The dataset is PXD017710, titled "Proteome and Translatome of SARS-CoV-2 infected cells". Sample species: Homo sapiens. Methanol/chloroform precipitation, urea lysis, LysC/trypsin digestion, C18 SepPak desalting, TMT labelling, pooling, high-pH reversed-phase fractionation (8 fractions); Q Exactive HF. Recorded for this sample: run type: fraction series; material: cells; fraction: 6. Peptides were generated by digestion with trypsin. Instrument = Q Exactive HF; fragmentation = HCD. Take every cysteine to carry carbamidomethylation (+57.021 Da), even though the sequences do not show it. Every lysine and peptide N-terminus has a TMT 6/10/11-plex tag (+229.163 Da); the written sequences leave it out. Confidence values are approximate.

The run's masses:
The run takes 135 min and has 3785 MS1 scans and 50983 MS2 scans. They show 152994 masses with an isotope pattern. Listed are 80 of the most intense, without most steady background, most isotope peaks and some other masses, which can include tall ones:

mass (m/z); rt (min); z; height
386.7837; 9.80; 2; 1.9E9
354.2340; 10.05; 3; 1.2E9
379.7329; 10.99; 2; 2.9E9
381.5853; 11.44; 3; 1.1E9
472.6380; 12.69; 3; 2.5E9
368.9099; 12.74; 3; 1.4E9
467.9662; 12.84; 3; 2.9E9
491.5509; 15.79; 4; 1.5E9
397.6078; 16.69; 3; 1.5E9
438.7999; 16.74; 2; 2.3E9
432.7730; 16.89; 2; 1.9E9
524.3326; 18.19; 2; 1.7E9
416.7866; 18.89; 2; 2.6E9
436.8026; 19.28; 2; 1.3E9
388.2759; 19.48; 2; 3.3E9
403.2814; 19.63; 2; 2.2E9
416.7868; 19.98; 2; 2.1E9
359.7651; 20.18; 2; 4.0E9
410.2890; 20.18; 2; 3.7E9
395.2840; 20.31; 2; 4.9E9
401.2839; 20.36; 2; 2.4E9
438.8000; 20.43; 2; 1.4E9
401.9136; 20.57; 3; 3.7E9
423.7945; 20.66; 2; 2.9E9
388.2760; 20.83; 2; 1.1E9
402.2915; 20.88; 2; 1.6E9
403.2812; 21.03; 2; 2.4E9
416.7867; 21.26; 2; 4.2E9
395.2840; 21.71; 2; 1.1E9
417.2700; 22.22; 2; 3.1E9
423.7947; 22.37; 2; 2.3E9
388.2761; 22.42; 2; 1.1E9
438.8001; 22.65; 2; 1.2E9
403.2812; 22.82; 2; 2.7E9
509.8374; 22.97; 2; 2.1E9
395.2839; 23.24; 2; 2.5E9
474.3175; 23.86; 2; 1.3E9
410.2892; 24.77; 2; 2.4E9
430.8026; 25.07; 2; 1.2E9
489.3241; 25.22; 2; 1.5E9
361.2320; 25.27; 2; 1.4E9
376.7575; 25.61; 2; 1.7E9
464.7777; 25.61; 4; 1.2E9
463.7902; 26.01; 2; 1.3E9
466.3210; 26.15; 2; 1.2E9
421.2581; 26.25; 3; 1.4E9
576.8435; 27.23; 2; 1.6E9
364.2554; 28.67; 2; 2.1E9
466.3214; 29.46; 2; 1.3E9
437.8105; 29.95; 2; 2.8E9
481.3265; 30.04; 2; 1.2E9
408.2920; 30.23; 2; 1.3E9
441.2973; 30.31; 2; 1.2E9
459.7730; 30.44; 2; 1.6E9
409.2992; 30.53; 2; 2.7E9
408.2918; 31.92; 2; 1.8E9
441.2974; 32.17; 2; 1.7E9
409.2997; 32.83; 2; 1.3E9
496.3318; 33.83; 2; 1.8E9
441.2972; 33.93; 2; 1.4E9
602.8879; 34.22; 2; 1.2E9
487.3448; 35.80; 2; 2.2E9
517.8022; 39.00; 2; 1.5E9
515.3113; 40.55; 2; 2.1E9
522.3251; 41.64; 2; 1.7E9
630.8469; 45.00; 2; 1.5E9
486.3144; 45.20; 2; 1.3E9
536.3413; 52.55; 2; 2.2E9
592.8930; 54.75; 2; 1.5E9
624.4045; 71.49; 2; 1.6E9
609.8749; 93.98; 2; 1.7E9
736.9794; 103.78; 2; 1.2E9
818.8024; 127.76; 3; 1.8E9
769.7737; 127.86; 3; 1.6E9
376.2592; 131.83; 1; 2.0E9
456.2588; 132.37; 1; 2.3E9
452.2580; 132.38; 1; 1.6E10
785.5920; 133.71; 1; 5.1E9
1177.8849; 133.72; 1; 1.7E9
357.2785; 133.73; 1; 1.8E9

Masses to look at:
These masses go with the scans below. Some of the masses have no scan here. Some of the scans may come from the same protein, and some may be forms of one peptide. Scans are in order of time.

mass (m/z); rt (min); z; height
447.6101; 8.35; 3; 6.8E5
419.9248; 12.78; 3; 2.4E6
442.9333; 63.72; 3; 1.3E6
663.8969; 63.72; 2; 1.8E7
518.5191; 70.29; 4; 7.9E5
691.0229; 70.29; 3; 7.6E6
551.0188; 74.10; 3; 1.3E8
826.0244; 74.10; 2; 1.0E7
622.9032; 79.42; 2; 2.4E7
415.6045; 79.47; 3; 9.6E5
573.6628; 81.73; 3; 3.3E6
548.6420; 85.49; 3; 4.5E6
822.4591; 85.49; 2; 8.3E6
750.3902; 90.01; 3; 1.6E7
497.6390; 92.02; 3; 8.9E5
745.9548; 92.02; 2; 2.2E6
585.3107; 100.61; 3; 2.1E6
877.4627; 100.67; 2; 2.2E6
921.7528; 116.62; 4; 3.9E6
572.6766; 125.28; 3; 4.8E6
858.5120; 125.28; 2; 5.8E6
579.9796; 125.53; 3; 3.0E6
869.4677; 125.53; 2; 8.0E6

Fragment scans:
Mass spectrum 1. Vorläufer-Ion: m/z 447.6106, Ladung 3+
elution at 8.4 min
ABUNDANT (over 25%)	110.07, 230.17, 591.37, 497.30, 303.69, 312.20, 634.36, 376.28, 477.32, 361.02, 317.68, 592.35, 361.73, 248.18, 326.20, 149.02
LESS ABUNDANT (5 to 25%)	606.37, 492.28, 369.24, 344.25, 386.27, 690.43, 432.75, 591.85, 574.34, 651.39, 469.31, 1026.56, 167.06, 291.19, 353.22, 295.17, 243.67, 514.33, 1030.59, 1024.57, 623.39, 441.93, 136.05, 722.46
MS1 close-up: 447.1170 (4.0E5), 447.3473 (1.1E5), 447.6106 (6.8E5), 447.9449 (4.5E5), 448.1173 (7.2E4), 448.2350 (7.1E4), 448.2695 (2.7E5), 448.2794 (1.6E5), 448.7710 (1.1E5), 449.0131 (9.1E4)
Top hit: RQHVNTK [99%]
Fragment assignments:
- 110.07: immonium H
- 230.17: tag ion
- 317.68: b3-17^2
- 326.20: b3^2
- 376.28: y1
- 386.27: b1
- 432.75: b5^2
- 441.93: precursor-17^3
- 477.32: y2
- 497.30: b2-17
- 514.33: b2
- 574.34: y3-17
- 591.37: y3
- 623.39: a3
- 634.36: b3-17
- 651.39: b3
- 690.43: y4

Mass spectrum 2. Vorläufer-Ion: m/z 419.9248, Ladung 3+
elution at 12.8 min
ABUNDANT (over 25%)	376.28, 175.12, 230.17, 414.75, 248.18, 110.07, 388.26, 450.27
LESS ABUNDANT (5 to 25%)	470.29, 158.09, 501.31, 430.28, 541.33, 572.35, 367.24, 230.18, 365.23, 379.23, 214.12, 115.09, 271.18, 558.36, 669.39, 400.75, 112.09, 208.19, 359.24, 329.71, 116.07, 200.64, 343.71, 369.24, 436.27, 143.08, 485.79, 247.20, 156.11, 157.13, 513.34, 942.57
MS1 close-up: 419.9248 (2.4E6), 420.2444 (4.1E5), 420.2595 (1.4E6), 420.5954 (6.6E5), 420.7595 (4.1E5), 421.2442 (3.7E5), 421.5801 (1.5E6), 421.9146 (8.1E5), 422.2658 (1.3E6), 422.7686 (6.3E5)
Top hit: RTAQAAAALR [99%]
Fragment assignments:
- 112.09: immonium R-17
- 115.09: internal-AA-28
- 143.08: internal-AA
- 158.09: y1-17
- 175.12: y1
- 214.12: internal-AAA
- 230.17: tag ion
- 271.18: y2-17
- 343.71: b4^2
- 359.24: y3
- 379.23: b5^2
- 414.75: b6^2
- 430.28: y4
- 450.27: b7^2
- 470.29: b2-17
- 485.79: b8^2
- 501.31: y5
- 541.33: b3-17
- 558.36: b3
- 572.35: y6
- 669.39: b4-17

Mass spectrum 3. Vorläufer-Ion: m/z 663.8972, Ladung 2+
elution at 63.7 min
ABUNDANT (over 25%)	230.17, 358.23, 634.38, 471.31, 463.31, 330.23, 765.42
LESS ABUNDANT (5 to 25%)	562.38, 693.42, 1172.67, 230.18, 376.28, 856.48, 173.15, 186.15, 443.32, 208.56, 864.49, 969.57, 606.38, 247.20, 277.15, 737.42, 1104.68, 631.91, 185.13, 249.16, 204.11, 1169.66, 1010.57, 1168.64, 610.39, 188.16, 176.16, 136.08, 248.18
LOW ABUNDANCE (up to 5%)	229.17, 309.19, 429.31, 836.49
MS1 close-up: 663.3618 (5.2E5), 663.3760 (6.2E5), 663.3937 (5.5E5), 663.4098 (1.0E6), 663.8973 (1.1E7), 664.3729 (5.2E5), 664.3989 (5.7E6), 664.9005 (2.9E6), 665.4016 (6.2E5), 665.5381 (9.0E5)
Top hit: QLYMVSK [99%]
Fragment assignments:
- 136.08: immonium Y
- 230.17: tag ion
- 249.16: internal-LY-28
- 277.15: internal-LY
- 330.23: a1
- 358.23: b1
- 376.28: y1
- 443.32: a2
- 463.31: y2
- 471.31: b2
- 562.38: y3
- 606.38: a3
- 634.38: b3
- 693.42: y4
- 737.42: a4
- 765.42: b4
- 836.49: a5
- 856.48: y5
- 864.49: b5
- 969.57: y6

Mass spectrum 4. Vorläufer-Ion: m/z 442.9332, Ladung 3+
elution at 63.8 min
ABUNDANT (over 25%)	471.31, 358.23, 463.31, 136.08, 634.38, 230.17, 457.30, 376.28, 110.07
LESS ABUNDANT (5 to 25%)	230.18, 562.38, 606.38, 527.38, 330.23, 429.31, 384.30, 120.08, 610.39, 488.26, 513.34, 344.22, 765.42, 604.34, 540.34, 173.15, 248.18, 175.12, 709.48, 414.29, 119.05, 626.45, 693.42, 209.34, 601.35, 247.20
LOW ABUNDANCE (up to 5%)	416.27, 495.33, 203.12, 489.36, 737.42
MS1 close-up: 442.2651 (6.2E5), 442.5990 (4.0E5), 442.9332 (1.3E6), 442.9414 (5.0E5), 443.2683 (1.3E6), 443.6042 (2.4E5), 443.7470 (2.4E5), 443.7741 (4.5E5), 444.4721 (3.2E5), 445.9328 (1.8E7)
Same neutral mass as scan 3, in a different charge state and at about the same time. The peaks in common include scan 3's b1, b2, b3, b4, y1, y2, y3 and y4.
Top hit: QLYMVSK [99%]
Fragment assignments:
- 136.08: immonium Y
- 230.17: tag ion
- 330.23: a1
- 358.23: b1
- 376.28: y1
- 463.31: y2
- 471.31: b2
- 562.38: y3
- 606.38: a3
- 634.38: b3
- 693.42: y4
- 737.42: a4
- 765.42: b4

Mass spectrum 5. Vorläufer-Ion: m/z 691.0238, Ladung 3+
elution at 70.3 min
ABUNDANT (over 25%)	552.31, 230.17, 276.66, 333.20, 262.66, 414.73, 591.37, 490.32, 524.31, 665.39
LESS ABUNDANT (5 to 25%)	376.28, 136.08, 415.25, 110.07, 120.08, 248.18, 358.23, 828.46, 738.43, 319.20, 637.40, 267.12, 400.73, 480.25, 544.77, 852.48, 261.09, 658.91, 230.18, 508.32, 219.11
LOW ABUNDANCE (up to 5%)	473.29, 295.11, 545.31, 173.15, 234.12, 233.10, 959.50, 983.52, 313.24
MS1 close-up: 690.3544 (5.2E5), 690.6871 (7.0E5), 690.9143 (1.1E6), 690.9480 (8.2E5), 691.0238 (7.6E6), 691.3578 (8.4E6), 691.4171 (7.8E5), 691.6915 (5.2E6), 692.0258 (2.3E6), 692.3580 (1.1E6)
Top hit: QGHIYMEMNFTNK [99%]
Fragment assignments:
- 110.07: immonium H
- 120.08: immonium F
- 136.08: immonium Y
- 230.17: tag ion
- 233.10: internal-ME-28
- 261.09: internal-ME
- 267.12: internal-YM-28
- 276.66: b3^2
- 295.11: internal-YM
- 333.20: b4^2
- 358.23: b1
- 376.28: y1
- 414.73: b5^2
- 415.25: b2
- 473.29: y2-17
- 480.25: b6^2
- 490.32: y2
- 524.31: a3
- 544.77: b7^2
- 552.31: b3
- 591.37: y3
- 637.40: a4
- 665.39: b4
- 738.43: y4
- 828.46: b5
- 852.48: y5
- 959.50: b6
- 983.52: y6

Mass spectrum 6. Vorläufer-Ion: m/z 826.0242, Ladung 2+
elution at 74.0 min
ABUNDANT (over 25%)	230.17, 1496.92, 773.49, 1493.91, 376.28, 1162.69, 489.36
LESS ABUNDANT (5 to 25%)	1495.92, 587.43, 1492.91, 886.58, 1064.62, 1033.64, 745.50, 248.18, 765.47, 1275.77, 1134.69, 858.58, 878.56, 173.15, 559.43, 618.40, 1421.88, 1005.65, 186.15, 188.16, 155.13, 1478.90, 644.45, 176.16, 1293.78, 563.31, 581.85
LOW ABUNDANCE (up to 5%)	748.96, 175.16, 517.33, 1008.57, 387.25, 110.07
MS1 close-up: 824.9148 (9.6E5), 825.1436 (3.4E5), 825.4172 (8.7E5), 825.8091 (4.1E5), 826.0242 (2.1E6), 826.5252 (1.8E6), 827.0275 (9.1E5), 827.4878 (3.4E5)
Top hit: KGEIFELK [99%]
Fragment assignments:
- 230.17: tag ion
- 376.28: y1
- 489.36: y2
- 517.33: b5^2
- 559.43: a1
- 581.85: b6^2
- 587.43: b1
- 618.40: y3
- 644.45: b2
- 745.50: a3
- 765.47: y4
- 773.49: b3
- 858.58: a4
- 878.56: y5
- 886.58: b4
- 1005.65: a5
- 1033.64: b5
- 1064.62: y7
- 1134.69: a6
- 1162.69: b6
- 1275.77: b7

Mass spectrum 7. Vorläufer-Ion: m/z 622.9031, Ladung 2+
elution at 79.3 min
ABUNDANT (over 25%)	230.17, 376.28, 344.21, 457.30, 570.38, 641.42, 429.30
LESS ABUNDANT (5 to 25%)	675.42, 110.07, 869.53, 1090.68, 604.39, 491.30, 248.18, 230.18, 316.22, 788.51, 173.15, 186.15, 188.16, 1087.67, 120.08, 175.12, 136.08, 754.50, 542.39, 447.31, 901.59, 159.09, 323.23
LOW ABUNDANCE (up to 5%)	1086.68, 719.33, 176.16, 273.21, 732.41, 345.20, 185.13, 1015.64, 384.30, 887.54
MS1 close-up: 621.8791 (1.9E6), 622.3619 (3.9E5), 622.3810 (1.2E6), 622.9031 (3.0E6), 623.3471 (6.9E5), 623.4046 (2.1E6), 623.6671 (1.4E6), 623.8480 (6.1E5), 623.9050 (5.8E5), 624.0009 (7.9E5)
Top hit: NLLALDK [99%]
Fragment assignments:
- 185.13: internal-LA
- 230.17: tag ion
- 316.22: a1
- 344.21: b1
- 376.28: y1
- 429.30: a2
- 457.30: b2
- 491.30: y2
- 542.39: a3
- 570.38: b3
- 604.39: y3
- 641.42: b4
- 675.42: y4
- 754.50: b5
- 788.51: y5
- 869.53: b6
- 901.59: y6

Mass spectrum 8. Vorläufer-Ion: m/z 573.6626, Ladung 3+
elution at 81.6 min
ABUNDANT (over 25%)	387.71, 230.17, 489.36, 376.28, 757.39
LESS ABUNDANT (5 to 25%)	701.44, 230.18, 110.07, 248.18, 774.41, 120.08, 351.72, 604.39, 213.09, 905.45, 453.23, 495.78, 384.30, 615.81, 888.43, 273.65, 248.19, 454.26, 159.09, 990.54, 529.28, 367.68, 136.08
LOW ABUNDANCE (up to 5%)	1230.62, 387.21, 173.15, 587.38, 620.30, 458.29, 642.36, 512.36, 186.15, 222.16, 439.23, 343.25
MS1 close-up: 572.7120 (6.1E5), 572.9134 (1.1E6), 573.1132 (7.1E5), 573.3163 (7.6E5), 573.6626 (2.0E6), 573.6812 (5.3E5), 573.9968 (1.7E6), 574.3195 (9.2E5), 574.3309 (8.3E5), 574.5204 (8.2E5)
Top hit: CRLDMIPDLK [99%]
Fragment assignments:
- 213.09: internal-PD
- 230.17: tag ion
- 273.65: b2^2
- 376.28: y1
- 387.71: b4^2
- 453.23: b5^2
- 489.36: y2
- 529.28: b2-17
- 604.39: y3
- 615.81: b8^2
- 642.36: b3-17
- 701.44: y4
- 757.39: b4-17
- 774.41: b4
- 888.43: b5-17
- 905.45: b5
- 1230.62: b8

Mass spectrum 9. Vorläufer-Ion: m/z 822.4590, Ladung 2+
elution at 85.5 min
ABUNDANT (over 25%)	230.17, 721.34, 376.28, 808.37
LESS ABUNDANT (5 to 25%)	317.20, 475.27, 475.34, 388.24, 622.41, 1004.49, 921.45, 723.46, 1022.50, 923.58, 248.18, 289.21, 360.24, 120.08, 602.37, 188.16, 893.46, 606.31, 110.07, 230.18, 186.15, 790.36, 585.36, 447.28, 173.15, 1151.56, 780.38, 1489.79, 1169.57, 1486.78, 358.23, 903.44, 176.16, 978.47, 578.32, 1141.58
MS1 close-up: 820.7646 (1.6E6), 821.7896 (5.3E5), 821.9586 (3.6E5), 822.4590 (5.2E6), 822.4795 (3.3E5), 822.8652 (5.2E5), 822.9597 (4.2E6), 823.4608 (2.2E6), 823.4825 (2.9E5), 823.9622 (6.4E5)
Top hit: SASMDSLTFVK [99%]
Fragment assignments:
- 120.08: immonium F
- 230.17: tag ion
- 289.21: a1
- 317.20: b1
- 360.24: a2
- 376.28: y1
- 388.24: b2
- 447.28: a3
- 475.27: b3
- 475.34: y2
- 578.32: a4
- 606.31: b4
- 622.41: y3
- 721.34: b5
- 723.46: y4
- 780.38: a6
- 790.36: b6-18
- 808.37: b6
- 893.46: a7
- 903.44: b7-18
- 921.45: b7
- 923.58: y6
- 1004.49: b8-18
- 1022.50: b8
- 1141.58: a9
- 1151.56: b9-18
- 1169.57: b9

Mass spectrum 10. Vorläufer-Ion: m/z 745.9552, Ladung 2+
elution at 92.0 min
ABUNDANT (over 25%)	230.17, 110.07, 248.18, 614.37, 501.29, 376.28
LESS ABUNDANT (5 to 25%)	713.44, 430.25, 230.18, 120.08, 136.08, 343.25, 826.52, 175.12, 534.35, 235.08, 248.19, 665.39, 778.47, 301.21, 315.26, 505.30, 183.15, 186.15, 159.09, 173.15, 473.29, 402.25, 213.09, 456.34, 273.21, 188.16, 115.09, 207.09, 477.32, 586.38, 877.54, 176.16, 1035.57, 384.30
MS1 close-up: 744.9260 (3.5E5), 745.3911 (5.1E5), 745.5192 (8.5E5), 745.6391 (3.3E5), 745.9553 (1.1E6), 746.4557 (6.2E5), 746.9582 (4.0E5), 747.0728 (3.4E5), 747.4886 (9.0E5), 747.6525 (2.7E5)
Top hit: AEALVLMGTK [99%]
Fragment assignments:
- 230.17: tag ion
- 273.21: a1
- 301.21: b1
- 376.28: y1
- 402.25: a2
- 430.25: b2
- 473.29: a3
- 477.32: y2
- 501.29: b3
- 534.35: y3
- 586.38: a4
- 614.37: b4
- 665.39: y4
- 713.44: b5
- 778.47: y5
- 826.52: b6
- 877.54: y6

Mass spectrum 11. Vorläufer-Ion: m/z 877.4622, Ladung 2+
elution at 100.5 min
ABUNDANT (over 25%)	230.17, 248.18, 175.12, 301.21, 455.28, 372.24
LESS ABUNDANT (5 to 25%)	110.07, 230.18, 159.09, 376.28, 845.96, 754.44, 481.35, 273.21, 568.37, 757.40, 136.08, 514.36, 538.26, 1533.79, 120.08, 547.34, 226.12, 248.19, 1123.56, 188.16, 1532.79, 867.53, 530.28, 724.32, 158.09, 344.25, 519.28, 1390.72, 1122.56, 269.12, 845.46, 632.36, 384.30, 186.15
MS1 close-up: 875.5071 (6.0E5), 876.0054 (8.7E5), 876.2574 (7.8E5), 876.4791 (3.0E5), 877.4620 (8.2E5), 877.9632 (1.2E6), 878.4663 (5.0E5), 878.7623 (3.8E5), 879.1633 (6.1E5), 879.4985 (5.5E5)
Top hit: AAM(ox)IWIVGEYAER [99%]
Fragment assignments:
- 136.08: immonium Y
- 158.09: y1-17
- 159.09: immonium W
- 175.12: y1
- 230.17: tag ion
- 273.21: a1
- 301.21: b1
- 344.25: a2
- 372.24: b2
- 455.28: b3-64
- 519.28: b3
- 538.26: y4
- 568.37: b4-64
- 632.36: b4
- 724.32: y6
- 754.44: b5-64
- 845.46: precursor-64^2
- 867.53: b6-64
- 1122.56: y9
- 1123.56: y9 isotope

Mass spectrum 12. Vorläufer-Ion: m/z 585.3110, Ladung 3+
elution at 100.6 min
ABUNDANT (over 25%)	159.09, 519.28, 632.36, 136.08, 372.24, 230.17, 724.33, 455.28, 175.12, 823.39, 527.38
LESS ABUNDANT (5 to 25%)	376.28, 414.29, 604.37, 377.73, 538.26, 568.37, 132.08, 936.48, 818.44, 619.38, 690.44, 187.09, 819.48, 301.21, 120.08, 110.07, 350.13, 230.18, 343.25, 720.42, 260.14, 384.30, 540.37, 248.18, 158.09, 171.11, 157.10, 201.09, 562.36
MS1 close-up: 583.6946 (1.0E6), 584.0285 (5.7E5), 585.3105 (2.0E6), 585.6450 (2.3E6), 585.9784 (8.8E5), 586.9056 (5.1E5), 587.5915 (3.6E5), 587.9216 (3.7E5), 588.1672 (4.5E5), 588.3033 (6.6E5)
The same neutral mass as scan 11, in a different charge state and at about the same time. The peaks in common include that scan's b1, b2, b3, b4, y1, y4 and y6.
Top hit: AAM(ox)IWIVGEYAER [99%]
Fragment assignments:
- 136.08: immonium Y
- 157.10: internal-VG
- 158.09: y1-17
- 159.09: immonium W
- 175.12: y1
- 201.09: internal-AE
- 230.17: tag ion
- 301.21: b1
- 350.13: internal-GEY
- 372.24: b2
- 455.28: b3-64
- 519.28: b3
- 538.26: y4
- 568.37: b4-64
- 604.37: a4
- 632.36: b4
- 724.33: y6
- 818.44: b5
- 823.39: y7
- 936.48: y8

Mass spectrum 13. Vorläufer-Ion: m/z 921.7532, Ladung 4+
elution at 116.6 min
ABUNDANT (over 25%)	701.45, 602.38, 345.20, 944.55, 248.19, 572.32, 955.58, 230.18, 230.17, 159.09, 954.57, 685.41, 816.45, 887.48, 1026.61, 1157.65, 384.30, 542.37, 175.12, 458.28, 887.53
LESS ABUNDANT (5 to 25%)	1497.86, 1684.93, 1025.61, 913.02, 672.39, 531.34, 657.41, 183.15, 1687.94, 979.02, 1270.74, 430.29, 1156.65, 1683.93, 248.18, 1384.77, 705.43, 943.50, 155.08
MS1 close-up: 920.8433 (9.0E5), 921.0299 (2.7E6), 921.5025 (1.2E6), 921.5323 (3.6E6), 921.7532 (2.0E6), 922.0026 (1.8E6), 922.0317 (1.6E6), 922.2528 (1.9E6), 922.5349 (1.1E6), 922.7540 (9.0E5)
Top hit: unassigned

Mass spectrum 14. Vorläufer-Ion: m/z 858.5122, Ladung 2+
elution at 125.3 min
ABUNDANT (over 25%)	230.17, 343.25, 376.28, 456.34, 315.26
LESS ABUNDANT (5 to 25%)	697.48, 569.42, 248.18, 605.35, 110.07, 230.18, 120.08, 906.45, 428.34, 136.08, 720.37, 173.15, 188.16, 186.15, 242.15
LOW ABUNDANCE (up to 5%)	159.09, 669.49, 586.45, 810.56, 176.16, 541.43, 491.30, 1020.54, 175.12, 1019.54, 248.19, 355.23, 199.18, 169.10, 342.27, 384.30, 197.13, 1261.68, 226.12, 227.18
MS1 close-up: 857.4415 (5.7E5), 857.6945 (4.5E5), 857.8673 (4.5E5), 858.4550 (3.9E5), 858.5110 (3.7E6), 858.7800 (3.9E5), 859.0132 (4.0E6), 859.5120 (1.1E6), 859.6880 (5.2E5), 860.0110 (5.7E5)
Top hit: LIIQIWDNDK [99%]
Fragment assignments:
- 159.09: immonium W
- 199.18: internal-II-28
- 227.18: internal-II
- 230.17: tag ion
- 242.15: internal-IQ
- 315.26: a1
- 343.25: b1
- 355.23: internal-IIQ
- 376.28: y1
- 428.34: a2
- 456.34: b2
- 491.30: y2
- 541.43: a3
- 569.42: b3
- 605.35: y3
- 669.49: a4
- 697.48: b4
- 720.37: y4
- 810.56: b5
- 906.45: y5
- 1019.54: y6
- 1020.54: y6 isotope

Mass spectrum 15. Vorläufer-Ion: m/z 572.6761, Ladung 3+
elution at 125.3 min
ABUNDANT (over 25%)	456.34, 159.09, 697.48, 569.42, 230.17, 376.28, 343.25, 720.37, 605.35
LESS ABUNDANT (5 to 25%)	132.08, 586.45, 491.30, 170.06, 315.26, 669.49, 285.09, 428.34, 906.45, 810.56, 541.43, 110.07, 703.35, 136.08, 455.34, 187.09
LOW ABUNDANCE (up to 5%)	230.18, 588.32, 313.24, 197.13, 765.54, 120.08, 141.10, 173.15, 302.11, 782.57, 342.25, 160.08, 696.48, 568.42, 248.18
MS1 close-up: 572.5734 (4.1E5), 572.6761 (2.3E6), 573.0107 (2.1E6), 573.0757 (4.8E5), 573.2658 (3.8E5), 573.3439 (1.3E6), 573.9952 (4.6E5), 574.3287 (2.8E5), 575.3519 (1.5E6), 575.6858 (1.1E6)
Same neutral mass as scan 14, at another charge and at about the same time. Recurring here: that scan's b3, b4, b5, y1, y2, y3, y4 and y5.
Top hit: LIIQIWDNDK [99%]
Fragment assignments:
- 159.09: immonium W
- 230.17: tag ion
- 302.11: internal-WD
- 315.26: a1
- 343.25: b1
- 376.28: y1
- 428.34: a2
- 456.34: b2
- 491.30: y2
- 541.43: a3
- 569.42: b3
- 588.32: y3-17
- 605.35: y3
- 669.49: a4
- 697.48: b4
- 703.35: y4-17
- 720.37: y4
- 782.57: a5
- 810.56: b5
- 906.45: y5

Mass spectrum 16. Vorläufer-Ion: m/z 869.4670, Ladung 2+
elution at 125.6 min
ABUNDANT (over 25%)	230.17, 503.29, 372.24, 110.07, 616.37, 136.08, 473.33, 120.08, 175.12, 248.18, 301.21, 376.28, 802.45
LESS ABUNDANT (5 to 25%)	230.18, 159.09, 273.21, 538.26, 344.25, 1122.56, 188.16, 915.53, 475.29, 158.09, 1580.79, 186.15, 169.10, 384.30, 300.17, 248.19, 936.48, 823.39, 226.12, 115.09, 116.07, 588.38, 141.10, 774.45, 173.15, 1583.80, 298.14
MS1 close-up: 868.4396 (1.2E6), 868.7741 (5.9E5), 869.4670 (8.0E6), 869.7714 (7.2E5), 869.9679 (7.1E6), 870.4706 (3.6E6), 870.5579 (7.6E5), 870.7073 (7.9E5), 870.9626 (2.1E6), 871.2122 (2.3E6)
Relative to scan 11, this peptide measures about 15.99 Da lighter. Shared peaks include that scan's b1, b2, y1, y4 and y9. Shifted by that mass: that scan's b3 to 503.29, b4 to 616.37.
Top hit: AAMIWIVGEYAER [99%]
Fragment assignments:
- 136.08: immonium Y
- 158.09: y1-17
- 159.09: immonium W
- 175.12: y1
- 230.17: tag ion
- 273.21: a1
- 300.17: internal-IW
- 301.21: b1
- 344.25: a2
- 372.24: b2
- 475.29: a3
- 503.29: b3
- 538.26: y4
- 588.38: a4
- 616.37: b4
- 774.45: a5
- 802.45: b5
- 823.39: y7
- 915.53: b6
- 936.48: y8
- 1122.56: y9

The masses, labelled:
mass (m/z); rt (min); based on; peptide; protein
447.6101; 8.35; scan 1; RQHVNTK; ITGA6
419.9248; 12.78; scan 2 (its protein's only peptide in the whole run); RTAQAAAALR; GALK1 (rests on one peptide)
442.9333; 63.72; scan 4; QLYMVSK; NSUN2
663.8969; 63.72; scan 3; QLYMVSK; NSUN2
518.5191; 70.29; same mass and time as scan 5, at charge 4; QGHIYMEMNFTNK; AP2B1
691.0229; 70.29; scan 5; QGHIYMEMNFTNK; AP2B1
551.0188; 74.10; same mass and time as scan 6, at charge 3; KGEIFELK; AP2B1 (or a close relative)
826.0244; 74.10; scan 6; KGEIFELK; AP2B1 (or a close relative)
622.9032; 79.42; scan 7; NLLALDK; MYOF
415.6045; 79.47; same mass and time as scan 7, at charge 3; NLLALDK; MYOF
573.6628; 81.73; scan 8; CRLDMIPDLK; MYOF
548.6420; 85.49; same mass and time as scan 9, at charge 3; SASMDSLTFVK; CRAT
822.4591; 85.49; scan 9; SASMDSLTFVK; CRAT
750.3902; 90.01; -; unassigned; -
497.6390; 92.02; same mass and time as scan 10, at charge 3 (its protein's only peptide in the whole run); AEALVLMGTK; POLR3A (rests on one peptide)
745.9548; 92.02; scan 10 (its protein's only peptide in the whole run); AEALVLMGTK; POLR3A (rests on one peptide)
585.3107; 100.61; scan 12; AAM(ox)IWIVGEYAER; AP2B1 (or a close relative)
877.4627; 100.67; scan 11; AAM(ox)IWIVGEYAER; AP2B1 (or a close relative)
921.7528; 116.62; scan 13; unassigned; -
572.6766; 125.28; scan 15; LIIQIWDNDK; MYOF
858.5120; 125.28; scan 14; LIIQIWDNDK; MYOF
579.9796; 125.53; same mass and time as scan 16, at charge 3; AAMIWIVGEYAER; AP2B1 (or a close relative)
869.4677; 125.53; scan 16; AAMIWIVGEYAER; AP2B1 (or a close relative)

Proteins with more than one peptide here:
- Scans 5, 6, 11, 12 and 16: 3 peptides of AP-2 complex subunit beta (AP2B1, P63010). These scans cover residues 12-19, 446-458 and 733-745 of its 937 residues. 2 of the peptides could also come from a close relative.
- Scans 7, 8, 14 and 15: 3 peptides of Myoferlin (MYOF, Q9NZM1). These scans cover residues 1150-1156, 1883-1892 and 1919-1928 of its 2061 residues.